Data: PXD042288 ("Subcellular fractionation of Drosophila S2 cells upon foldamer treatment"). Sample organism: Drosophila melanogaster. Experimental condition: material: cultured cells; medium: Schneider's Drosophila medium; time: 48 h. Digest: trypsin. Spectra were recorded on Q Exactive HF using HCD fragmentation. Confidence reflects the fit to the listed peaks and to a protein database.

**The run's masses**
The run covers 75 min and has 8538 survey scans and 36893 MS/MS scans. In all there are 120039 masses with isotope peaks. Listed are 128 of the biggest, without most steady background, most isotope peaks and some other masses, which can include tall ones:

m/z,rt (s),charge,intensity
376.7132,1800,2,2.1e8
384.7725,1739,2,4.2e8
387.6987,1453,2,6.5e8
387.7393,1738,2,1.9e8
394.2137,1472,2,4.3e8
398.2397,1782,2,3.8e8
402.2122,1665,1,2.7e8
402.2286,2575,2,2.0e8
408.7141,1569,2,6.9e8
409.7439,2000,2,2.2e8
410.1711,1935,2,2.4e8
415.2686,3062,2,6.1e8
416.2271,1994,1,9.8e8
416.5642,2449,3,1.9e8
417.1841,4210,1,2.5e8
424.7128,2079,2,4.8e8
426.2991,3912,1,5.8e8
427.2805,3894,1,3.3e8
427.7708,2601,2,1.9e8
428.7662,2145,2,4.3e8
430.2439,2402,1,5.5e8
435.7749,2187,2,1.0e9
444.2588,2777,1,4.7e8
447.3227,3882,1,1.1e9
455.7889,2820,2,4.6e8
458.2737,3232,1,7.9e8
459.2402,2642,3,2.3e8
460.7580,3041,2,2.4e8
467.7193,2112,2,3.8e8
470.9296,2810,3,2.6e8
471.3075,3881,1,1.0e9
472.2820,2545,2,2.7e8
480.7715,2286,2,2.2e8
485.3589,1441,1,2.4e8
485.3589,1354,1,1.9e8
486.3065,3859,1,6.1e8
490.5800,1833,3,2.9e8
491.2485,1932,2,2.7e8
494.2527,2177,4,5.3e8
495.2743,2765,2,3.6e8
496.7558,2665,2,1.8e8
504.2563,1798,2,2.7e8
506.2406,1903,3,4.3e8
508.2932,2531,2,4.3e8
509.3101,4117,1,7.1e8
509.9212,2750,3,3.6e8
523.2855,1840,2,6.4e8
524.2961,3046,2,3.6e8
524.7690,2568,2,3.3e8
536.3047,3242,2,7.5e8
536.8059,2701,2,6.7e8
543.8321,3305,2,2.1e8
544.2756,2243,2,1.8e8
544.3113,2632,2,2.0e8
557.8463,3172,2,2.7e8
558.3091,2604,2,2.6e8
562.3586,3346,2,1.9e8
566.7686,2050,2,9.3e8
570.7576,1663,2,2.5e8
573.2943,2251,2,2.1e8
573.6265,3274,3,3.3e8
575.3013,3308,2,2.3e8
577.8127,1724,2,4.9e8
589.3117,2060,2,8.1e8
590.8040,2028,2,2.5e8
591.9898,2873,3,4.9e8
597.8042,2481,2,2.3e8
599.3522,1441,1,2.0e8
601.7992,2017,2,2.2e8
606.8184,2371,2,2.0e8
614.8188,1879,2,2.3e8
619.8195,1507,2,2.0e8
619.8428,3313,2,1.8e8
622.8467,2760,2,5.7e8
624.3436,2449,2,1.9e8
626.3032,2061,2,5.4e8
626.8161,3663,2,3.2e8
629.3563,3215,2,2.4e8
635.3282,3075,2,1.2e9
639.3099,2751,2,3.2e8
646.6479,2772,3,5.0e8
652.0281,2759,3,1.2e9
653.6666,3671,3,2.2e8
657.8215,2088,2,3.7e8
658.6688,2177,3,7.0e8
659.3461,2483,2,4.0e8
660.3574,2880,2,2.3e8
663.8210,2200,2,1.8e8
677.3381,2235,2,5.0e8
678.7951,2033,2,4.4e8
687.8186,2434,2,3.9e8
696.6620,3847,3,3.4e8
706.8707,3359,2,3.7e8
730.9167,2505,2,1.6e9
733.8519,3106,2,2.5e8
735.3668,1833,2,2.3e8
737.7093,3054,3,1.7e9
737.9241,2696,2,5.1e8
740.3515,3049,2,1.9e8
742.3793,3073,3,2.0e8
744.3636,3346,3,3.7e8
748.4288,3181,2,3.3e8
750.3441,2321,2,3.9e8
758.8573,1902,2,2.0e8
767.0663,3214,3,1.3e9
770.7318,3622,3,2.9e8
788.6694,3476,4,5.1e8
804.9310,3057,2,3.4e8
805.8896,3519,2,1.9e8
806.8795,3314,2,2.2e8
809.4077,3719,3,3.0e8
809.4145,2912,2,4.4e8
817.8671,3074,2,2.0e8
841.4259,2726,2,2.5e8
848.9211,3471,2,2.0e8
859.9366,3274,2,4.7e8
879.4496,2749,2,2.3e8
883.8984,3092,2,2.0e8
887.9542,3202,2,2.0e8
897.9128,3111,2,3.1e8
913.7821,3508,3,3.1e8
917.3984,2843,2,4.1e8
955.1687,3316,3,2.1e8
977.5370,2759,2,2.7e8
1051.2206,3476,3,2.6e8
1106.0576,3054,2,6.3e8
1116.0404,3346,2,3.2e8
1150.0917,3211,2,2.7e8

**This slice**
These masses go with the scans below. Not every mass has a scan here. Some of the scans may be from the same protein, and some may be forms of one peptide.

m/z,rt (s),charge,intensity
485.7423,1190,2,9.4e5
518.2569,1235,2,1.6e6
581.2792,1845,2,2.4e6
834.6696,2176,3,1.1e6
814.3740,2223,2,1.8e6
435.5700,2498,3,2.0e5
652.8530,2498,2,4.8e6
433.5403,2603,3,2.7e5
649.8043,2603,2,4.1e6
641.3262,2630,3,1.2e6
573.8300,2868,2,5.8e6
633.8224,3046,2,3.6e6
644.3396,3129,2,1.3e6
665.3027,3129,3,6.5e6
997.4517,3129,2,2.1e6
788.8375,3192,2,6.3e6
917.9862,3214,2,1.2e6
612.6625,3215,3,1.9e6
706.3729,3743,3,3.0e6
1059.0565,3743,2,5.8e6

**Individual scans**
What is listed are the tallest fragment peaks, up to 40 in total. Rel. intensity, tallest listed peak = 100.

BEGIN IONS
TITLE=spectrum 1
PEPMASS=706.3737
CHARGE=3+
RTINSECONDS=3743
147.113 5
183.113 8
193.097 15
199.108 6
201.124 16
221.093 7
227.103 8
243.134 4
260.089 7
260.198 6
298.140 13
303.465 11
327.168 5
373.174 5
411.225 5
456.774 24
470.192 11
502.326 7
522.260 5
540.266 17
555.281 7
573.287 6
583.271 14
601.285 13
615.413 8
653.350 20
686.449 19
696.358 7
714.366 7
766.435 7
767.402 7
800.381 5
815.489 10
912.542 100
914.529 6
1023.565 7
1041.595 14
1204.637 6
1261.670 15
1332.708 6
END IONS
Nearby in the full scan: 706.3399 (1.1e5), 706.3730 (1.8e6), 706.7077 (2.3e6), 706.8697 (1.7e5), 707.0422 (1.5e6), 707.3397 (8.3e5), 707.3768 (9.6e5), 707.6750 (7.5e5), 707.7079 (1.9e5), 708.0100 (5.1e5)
Candidate: EVSDGIIAAGYEPEALEILK (0.99)
What each peak is: y1 at 147.113, int. GY-28 at 193.097, int. EP-28 at 199.108, a2 at 201.124, int. GY at 221.093, int. EP at 227.103, int. LE at 243.134, int. SDG at 260.089, y2 at 260.198, b3-18 at 298.140, int. SDGI at 373.174, int. PEAL at 411.225, y8^2+ at 456.774, b5-18 at 470.192, y4 at 502.326, int. PEALE at 540.266, a6 at 573.287, b6-18 at 583.271, b6 at 601.285, y5 at 615.413, int. PEALEI at 653.350, y6 at 686.449, b7-18 at 696.358, b7 at 714.366, b8-18 at 767.402, y7 at 815.489, y8 at 912.542, y9-18 at 1023.565, y9 at 1041.595, y10 at 1204.637, y11 at 1261.670, y12 at 1332.708

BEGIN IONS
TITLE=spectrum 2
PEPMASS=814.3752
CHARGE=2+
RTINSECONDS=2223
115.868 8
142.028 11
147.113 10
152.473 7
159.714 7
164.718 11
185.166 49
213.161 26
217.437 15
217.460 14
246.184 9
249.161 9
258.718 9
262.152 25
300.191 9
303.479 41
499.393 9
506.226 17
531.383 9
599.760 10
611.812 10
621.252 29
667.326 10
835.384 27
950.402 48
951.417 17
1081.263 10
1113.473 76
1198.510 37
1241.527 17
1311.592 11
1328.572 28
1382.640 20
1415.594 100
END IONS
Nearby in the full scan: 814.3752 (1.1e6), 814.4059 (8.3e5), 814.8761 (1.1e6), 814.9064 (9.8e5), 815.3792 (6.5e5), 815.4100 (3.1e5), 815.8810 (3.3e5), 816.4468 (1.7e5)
Candidate: IVSSQYDTIDEDSR (0.99)
What each peak is: a2 at 185.166, b2 at 213.161, y2 at 262.152, b3 at 300.191, y4 at 506.226, y5 at 621.252, y7 at 835.384, y8 at 950.402, y9 at 1113.473, y10 at 1241.527, y11 at 1328.572, y12 at 1415.594

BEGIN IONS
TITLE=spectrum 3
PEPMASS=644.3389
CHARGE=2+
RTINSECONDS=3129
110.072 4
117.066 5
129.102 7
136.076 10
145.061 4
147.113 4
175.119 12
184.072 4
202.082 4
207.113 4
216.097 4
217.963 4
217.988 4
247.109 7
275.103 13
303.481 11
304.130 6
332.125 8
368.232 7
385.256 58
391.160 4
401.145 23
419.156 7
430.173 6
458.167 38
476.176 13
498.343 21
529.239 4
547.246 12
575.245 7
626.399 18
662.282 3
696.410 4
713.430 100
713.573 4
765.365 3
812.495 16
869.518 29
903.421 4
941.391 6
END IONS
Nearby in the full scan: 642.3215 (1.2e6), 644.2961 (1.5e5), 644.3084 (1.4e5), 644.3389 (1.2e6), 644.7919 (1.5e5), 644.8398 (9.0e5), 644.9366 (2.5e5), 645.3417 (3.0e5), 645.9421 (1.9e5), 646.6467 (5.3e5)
Candidate: [Gln->pyro-Glu]-QYGSGVSQLPLR (0.99)
What each peak is: int. GS-28 at 117.066, immonium Y at 136.076, int. GS at 145.061, y1 at 175.119, int. GSG-18 at 184.072, int. GSG at 202.082, int. SQ at 216.097, a2 at 247.109, b2 at 275.103, a3 at 304.130, b3 at 332.125, y3-17 at 368.232, y3 at 385.256, a4 at 391.160, b4-18 at 401.145, b4 at 419.156, b5-18 at 458.167, b5 at 476.176, y4 at 498.343, b6 at 575.245, y5 at 626.399, b7 at 662.282, y6-17 at 696.410, y6 at 713.430, y7 at 812.495, y8 at 869.518, b9 at 903.421

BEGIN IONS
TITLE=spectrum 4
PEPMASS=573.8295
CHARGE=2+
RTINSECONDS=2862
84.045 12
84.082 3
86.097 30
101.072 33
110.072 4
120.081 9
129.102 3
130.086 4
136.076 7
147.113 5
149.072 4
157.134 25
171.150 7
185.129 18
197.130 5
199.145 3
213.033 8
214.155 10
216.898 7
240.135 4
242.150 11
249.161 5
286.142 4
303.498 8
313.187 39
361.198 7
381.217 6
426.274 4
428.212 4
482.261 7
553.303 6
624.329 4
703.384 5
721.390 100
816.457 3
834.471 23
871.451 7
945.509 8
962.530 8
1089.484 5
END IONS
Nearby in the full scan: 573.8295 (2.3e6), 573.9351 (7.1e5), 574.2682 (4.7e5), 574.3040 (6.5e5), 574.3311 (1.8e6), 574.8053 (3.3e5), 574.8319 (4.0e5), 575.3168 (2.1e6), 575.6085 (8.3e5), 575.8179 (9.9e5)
Candidate: ALQLPAATSFK (0.99)
What each peak is: immonium Q-17 at 84.045, immonium K-17 at 84.082, immonium L/I at 86.097, immonium Q at 101.072, immonium F at 120.081, y1-18 at 129.102, y1-17 at 130.086, y1 at 147.113, a2 at 157.134, b2 at 185.129, int. LQ-28 at 214.155, int. PAA at 240.135, int. LQ at 242.150, b3 at 313.187, y7^2+ at 361.198, y3 at 381.217, b4 at 426.274, int. PAATS at 428.212, y4 at 482.261, y5 at 553.303, y6 at 624.329, y7-18 at 703.384, y7 at 721.390, y8-18 at 816.457, y8 at 834.471, y9-17 at 945.509, y9 at 962.530

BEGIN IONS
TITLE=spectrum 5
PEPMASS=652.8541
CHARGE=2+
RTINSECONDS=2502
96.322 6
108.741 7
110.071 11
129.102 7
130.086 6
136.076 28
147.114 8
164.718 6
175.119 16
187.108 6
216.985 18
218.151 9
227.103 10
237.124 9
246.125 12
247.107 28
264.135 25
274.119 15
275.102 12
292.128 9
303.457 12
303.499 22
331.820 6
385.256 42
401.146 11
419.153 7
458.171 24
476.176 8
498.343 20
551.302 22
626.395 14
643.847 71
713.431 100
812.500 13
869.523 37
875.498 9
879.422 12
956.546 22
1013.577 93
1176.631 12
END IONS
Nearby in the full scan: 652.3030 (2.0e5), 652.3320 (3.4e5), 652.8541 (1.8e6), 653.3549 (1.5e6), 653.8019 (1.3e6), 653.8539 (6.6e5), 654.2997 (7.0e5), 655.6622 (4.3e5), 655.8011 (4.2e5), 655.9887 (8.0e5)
Compared with scan 3, this peptide measures about 17.03 Da heavier. Shared peaks include that scan's y1, y3, y4, y5, y6, y7 and y8. Shifted by that mass: that scan's b2 to 292.128.
Candidate: QYGSGVSQLPLR (0.99)
What each peak is: immonium Y at 136.076, y1 at 175.119, int. VS at 187.108, a2 at 264.135, b2-18 at 274.119, b2-17 at 275.102, b2 at 292.128, y3 at 385.256, b4-17 at 419.153, b5-17 at 476.176, y4 at 498.343, y5 at 626.395, prec-18^2+ at 643.847, y6 at 713.431, y7 at 812.500, y8 at 869.523, y9 at 956.546, y10 at 1013.577, y11 at 1176.631

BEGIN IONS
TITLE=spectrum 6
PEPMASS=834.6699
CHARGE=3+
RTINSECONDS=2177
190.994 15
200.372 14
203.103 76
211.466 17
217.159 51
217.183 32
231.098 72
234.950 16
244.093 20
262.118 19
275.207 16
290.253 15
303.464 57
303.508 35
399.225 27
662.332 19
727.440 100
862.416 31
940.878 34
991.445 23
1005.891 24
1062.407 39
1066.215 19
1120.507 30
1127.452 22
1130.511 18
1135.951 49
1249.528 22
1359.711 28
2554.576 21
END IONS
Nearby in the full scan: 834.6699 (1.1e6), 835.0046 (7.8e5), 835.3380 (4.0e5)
Candidate: TEFNEEDEEEEEEAEEEEKK isolated at M+1 (0.90)
What each peak is: a2 at 203.103, b2 at 231.098, int. NE at 244.093, int. FN at 262.118, y2 at 275.207, y5 at 662.332, y7 at 862.416, y15^2+ at 940.878, y8 at 991.445, y17^2+ at 1062.407, y9 at 1120.507, y18-17^2+ at 1127.452, y18^2+ at 1135.951, y10 at 1249.528

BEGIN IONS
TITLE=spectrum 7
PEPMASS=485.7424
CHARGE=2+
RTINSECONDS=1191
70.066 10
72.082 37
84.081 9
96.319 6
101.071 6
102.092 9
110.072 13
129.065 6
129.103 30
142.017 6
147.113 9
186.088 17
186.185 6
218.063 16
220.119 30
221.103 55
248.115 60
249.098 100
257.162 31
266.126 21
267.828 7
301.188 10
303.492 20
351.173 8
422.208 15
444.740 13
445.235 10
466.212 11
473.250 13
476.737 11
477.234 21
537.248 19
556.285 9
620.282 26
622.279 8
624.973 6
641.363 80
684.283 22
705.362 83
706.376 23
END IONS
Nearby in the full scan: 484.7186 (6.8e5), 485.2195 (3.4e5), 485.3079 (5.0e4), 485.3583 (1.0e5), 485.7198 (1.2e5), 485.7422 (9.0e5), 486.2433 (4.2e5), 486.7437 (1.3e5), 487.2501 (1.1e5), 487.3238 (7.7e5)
Candidate: QHPSVAGM[Oxidation]K (0.99)
What each peak is: immonium P at 70.066, immonium V at 72.082, immonium K-17 at 84.081, a1 at 101.071, immonium H at 110.072, int. AG at 129.065, y1-18 at 129.103, y1 at 147.113, b2-18 at 248.115, b2-17 at 249.098, b2 at 266.126, y3 at 351.173, y4 at 422.208, prec-18^2+ at 476.737, prec-17^2+ at 477.234, y7-64 at 641.363, y7 at 705.362

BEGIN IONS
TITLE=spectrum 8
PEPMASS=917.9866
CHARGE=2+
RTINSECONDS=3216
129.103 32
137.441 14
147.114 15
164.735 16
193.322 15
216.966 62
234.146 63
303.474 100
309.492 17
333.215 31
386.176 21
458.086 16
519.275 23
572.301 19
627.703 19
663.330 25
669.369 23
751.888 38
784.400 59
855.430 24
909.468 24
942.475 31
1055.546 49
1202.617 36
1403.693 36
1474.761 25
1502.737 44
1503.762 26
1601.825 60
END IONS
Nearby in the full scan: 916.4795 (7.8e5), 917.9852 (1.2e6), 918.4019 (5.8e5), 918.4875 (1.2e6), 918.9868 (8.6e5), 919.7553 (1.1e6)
Candidate: RNDAVIDASLFSNVVSK (0.99)
What each peak is: y1-18 at 129.103, y1 at 147.114, y2 at 234.146, y3 at 333.215, b3 at 386.176, b10-18^2+ at 519.275, b6 at 669.369, b14^2+ at 751.888, b7 at 784.400, b8 at 855.430, prec-17^2+ at 909.468, b9 at 942.475, b10 at 1055.546, b11 at 1202.617, b13 at 1403.693, a14 at 1474.761, b14 at 1502.737, b15 at 1601.825

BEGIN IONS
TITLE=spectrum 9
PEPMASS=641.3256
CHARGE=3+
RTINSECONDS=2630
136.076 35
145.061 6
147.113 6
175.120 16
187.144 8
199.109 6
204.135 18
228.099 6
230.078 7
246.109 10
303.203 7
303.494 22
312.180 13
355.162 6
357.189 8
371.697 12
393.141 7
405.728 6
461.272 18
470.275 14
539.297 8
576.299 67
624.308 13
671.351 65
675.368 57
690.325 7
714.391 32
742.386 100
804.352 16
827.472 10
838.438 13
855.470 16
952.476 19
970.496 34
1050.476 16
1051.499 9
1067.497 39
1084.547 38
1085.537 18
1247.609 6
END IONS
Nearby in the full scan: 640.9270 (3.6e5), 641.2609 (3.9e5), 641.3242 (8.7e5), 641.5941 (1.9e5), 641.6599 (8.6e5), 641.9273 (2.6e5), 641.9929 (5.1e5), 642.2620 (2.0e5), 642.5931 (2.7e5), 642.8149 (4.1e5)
Candidate: RAEISNAIDNYVN[Deamidated]GTVGK (0.99)
What each peak is: immonium Y at 136.076, y1 at 147.113, y2 at 204.135, int. DN at 230.078, y3 at 303.203, b3 at 357.189, b7^2+ at 371.697, int. DNY at 393.141, y5 at 461.272, b4 at 470.275, b5-18 at 539.297, y6 at 576.299, b11^2+ at 624.308, b6 at 671.351, y7 at 675.368, a7 at 714.391, b7 at 742.386, a8 at 827.472, y8 at 838.438, b8 at 855.470, y9 at 952.476, b9 at 970.496, y10-17 at 1050.476, y10 at 1067.497, b10 at 1084.547, b11 at 1247.609

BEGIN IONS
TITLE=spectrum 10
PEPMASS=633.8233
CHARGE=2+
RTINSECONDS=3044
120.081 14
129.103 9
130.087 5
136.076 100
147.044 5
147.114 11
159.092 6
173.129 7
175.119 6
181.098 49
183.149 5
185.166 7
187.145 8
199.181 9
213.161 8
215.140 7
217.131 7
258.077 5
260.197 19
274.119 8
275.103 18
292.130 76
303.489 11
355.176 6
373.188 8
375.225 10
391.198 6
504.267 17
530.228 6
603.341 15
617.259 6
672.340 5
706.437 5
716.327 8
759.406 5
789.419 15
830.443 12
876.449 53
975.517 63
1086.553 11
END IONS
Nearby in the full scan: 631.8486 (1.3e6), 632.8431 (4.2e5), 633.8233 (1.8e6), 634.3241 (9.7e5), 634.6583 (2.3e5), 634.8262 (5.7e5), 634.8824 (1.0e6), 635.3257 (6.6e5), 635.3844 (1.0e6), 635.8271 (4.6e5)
Candidate: YQVSWVEDIK (0.99)
What each peak is: y1-18 at 129.103, y1-17 at 130.087, immonium Y at 136.076, y1 at 147.114, immonium W at 159.092, y2 at 260.197, b2-18 at 274.119, b2-17 at 275.103, b2 at 292.130, b3-18 at 373.188, y3 at 375.225, b3 at 391.198, y4 at 504.267, int. WVED at 530.228, y5 at 603.341, y6 at 789.419, y7 at 876.449, y8 at 975.517, y9-17 at 1086.553

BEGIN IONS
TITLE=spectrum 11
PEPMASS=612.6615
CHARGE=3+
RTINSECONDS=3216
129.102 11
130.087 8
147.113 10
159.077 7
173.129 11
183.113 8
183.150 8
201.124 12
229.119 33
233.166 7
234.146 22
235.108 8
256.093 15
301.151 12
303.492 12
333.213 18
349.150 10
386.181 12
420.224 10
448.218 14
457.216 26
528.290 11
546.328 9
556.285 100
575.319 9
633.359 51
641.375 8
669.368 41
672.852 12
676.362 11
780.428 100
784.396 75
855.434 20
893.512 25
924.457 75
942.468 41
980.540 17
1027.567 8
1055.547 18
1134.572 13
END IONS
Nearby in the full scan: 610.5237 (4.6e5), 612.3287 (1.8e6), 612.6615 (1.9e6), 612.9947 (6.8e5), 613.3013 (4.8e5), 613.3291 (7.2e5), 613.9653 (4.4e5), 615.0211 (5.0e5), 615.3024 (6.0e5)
Candidate: RNDAVIDASLFSNVVSK isolated at M+1 (0.99)
What each peak is: y1-18 at 129.102, y1-17 at 130.087, y1 at 147.113, int. AS at 159.077, int. SL-28 at 173.129, int. SL-18 at 183.113, int. SL at 201.124, int. ID at 229.119, y2 at 234.146, int. FS at 235.108, int. SNV at 301.151, y3 at 333.213, int. FSN at 349.150, b3 at 386.181, int. FSNV at 448.218, b4 at 457.216, a5 at 528.290, y5 at 546.328, b5 at 556.285, y6 at 633.359, a6 at 641.375, b6 at 669.368, y7 at 780.428, b7 at 784.396, b8 at 855.434, y8 at 893.512, b9-18 at 924.457, b9 at 942.468, y9 at 980.540, b10 at 1055.547

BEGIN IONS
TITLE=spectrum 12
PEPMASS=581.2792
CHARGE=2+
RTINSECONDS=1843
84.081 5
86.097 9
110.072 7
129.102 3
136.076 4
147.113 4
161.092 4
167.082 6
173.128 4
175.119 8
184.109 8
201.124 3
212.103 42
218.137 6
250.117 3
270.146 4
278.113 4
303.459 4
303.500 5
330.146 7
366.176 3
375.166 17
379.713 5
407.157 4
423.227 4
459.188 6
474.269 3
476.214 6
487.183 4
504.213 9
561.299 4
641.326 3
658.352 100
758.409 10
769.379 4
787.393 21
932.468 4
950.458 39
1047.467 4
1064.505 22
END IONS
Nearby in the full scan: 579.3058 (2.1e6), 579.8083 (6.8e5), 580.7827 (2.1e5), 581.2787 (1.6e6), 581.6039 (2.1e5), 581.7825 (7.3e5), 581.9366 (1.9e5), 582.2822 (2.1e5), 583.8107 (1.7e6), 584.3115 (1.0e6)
Candidate: PNYEPSAVER (0.99)
What each peak is: immonium Y at 136.076, y1 at 175.119, a2 at 184.109, b2 at 212.103, int. NY-28 at 250.117, int. NY at 278.113, b3 at 375.166, int. NYE at 407.157, y4 at 474.269, a4 at 476.214, b4-17 at 487.183, b4 at 504.213, y5 at 561.299, y6-17 at 641.326, y6 at 658.352, y7-18 at 769.379, y7 at 787.393, y8 at 950.458, y9-17 at 1047.467, y9 at 1064.505

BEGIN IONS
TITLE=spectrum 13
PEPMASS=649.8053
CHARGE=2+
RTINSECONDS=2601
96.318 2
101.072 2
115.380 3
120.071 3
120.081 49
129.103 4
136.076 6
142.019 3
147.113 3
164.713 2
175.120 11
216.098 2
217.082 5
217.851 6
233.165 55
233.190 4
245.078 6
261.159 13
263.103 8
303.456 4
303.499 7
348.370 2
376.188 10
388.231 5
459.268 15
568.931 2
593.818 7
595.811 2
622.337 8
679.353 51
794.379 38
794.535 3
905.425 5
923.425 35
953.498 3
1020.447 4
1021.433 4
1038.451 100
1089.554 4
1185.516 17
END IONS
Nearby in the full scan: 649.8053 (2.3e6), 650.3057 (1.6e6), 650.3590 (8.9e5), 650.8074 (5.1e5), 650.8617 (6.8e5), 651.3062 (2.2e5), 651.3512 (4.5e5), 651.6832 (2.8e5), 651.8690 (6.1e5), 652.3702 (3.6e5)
Candidate: LFDEDGYANVR (0.99)
What each peak is: immonium F at 120.081, immonium Y at 136.076, y1 at 175.120, int. DE-28 at 217.082, a2 at 233.165, int. DE at 245.078, b2 at 261.159, int. FD at 263.103, b3 at 376.188, y3 at 388.231, y4 at 459.268, y5 at 622.337, y6 at 679.353, y7 at 794.379, y8 at 923.425, y9-18 at 1020.447, y9-17 at 1021.433, y9 at 1038.451, y10 at 1185.516

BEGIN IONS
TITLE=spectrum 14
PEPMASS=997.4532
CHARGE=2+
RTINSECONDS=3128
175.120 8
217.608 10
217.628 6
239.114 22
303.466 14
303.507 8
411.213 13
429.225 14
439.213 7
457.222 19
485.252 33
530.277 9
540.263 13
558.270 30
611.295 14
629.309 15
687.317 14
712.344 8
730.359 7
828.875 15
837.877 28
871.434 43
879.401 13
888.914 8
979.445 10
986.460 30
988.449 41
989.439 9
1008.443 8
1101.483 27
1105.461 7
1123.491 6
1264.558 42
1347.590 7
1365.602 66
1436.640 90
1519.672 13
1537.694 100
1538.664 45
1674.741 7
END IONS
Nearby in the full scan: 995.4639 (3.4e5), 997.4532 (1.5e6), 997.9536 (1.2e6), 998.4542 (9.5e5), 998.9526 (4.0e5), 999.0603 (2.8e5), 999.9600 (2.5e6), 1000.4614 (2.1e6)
Candidate: AFTHTATYDDAISDYFR (0.99)
What each peak is: y1 at 175.120, int. TH at 239.114, a4 at 429.225, b4-18 at 439.213, b4 at 457.222, y3 at 485.252, a5 at 530.277, b5-18 at 540.263, b5 at 558.270, b6-18 at 611.295, b6 at 629.309, y5 at 687.317, b7-18 at 712.344, b7 at 730.359, y14-18^2+ at 828.875, y14^2+ at 837.877, y7 at 871.434, y15-18^2+ at 879.401, y8 at 986.460, prec-18^2+ at 988.449, b9 at 1008.443, y9 at 1101.483, b10-18 at 1105.461, b10 at 1123.491, y10 at 1264.558, y11-18 at 1347.590, y11 at 1365.602, y12 at 1436.640, y13-18 at 1519.672, y13 at 1537.694, y14 at 1674.741

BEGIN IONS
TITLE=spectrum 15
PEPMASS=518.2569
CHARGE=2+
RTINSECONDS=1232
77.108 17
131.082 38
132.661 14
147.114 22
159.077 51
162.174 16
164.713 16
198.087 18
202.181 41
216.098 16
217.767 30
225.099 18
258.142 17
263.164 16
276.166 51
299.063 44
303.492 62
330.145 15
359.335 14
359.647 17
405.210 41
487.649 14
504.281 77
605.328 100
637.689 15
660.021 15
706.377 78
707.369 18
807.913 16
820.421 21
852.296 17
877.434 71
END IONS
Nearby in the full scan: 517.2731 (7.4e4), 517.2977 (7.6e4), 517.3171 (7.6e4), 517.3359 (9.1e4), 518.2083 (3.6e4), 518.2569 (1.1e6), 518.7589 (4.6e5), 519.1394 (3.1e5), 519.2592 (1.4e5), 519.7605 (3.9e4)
Candidate: ASGNTTVETR (0.99)
What each peak is: a2 at 131.082, b2 at 159.077, b3-18 at 198.087, b3 at 216.098, y2 at 276.166, b4 at 330.145, y3 at 405.210, y4 at 504.281, y5 at 605.328, y6 at 706.377, y7 at 820.421, y8 at 877.434

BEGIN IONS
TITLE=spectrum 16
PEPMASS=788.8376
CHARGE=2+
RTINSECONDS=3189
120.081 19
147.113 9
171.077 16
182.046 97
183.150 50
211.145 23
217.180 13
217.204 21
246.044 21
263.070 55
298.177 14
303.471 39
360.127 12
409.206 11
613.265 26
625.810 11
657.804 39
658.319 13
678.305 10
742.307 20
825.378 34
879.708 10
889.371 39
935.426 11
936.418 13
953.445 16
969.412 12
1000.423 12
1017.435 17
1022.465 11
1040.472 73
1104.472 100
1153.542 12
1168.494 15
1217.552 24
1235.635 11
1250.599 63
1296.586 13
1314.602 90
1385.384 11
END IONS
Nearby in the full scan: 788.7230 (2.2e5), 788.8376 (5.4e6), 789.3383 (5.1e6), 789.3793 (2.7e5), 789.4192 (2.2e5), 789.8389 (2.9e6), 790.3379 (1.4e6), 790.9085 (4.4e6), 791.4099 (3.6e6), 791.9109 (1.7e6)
Candidate: DM[Oxidation]PLSQFEGM[Oxidation]FDK (0.99)
What each peak is: immonium F at 120.081, y1 at 147.113, int. PL-28 at 183.150, int. PL at 211.145, b2 at 263.070, int. PLS at 298.177, y3 at 409.206, y5 at 613.265, y11-64^2+ at 625.810, y11^2+ at 657.804, y6-64 at 678.305, y6 at 742.307, y7-64 at 825.378, y7 at 889.371, y8 at 1017.435, y9-64 at 1040.472, y9 at 1104.472, y10 at 1217.552, y11-64 at 1250.599, y11-18 at 1296.586, y11 at 1314.602

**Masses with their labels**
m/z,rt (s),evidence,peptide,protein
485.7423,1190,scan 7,QHPSVAGM[Oxidation]K,Bifunctional purine biosynthesis protein ATIC (Q9VC18)
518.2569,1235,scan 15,ASGNTTVETR,Bifunctional purine biosynthesis protein ATIC (Q9VC18)
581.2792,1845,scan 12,PNYEPSAVER,Bifunctional purine biosynthesis protein ATIC (Q9VC18)
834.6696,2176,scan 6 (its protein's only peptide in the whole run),TEFNEEDEEEEEEAEEEEKK isolated at M+1,GEO05133p1 (Q9VNV2) (rests on one peptide)
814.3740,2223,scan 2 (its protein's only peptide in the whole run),IVSSQYDTIDEDSR,GEO05133p1 (Q9VNV2) (rests on one peptide)
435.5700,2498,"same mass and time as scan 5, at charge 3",QYGSGVSQLPLR,Bifunctional purine biosynthesis protein ATIC (Q9VC18)
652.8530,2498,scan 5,QYGSGVSQLPLR,Bifunctional purine biosynthesis protein ATIC (Q9VC18)
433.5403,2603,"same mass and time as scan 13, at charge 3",LFDEDGYANVR,Tapdelta
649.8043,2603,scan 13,LFDEDGYANVR,Tapdelta
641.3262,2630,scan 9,RAEISNAIDNYVN[Deamidated]GTVGK,Bifunctional purine biosynthesis protein ATIC (Q9VC18)
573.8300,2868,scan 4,ALQLPAATSFK,Bifunctional purine biosynthesis protein ATIC (Q9VC18)
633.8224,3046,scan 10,YQVSWVEDIK,Tapdelta
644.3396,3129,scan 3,[Gln->pyro-Glu]-QYGSGVSQLPLR,Bifunctional purine biosynthesis protein ATIC (Q9VC18)
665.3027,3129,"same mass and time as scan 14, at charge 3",AFTHTATYDDAISDYFR,Bifunctional purine biosynthesis protein ATIC (Q9VC18)
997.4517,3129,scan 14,AFTHTATYDDAISDYFR,Bifunctional purine biosynthesis protein ATIC (Q9VC18)
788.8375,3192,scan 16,DM[Oxidation]PLSQFEGM[Oxidation]FDK,Bifunctional purine biosynthesis protein ATIC (Q9VC18)
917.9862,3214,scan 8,RNDAVIDASLFSNVVSK,Bifunctional purine biosynthesis protein ATIC (Q9VC18)
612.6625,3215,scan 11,RNDAVIDASLFSNVVSK isolated at M+1,Bifunctional purine biosynthesis protein ATIC (Q9VC18)
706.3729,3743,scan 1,EVSDGIIAAGYEPEALEILK,Bifunctional purine biosynthesis protein ATIC (Q9VC18)
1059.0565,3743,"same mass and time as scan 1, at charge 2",EVSDGIIAAGYEPEALEILK,Bifunctional purine biosynthesis protein ATIC (Q9VC18)

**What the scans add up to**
- Scans 1, 3, 4, 5, 7, 8, 9, 11, 12, 14, 15 and 16: 10 peptides of Bifunctional purine biosynthesis protein ATIC (BEST:GH11240, Q9VC18). These scans cover residues 160-169, 176-192, 194-205, 254-264, 334-353, 367-376, 388-404, 467-475 and 482-512 of its 590 residues.
- Scans 2 and 6: 2 peptides of GEO05133p1 (Dmel\CG11523, Q9VNV2). These scans cover residues 72-85 and 139-158 of its 158 residues.
- Scans 10 and 13: 2 peptides of Translocon-associated protein subunit delta (Tapdelta, Q7KLX3). These scans cover residues 79-88 and 99-109 of its 166 residues.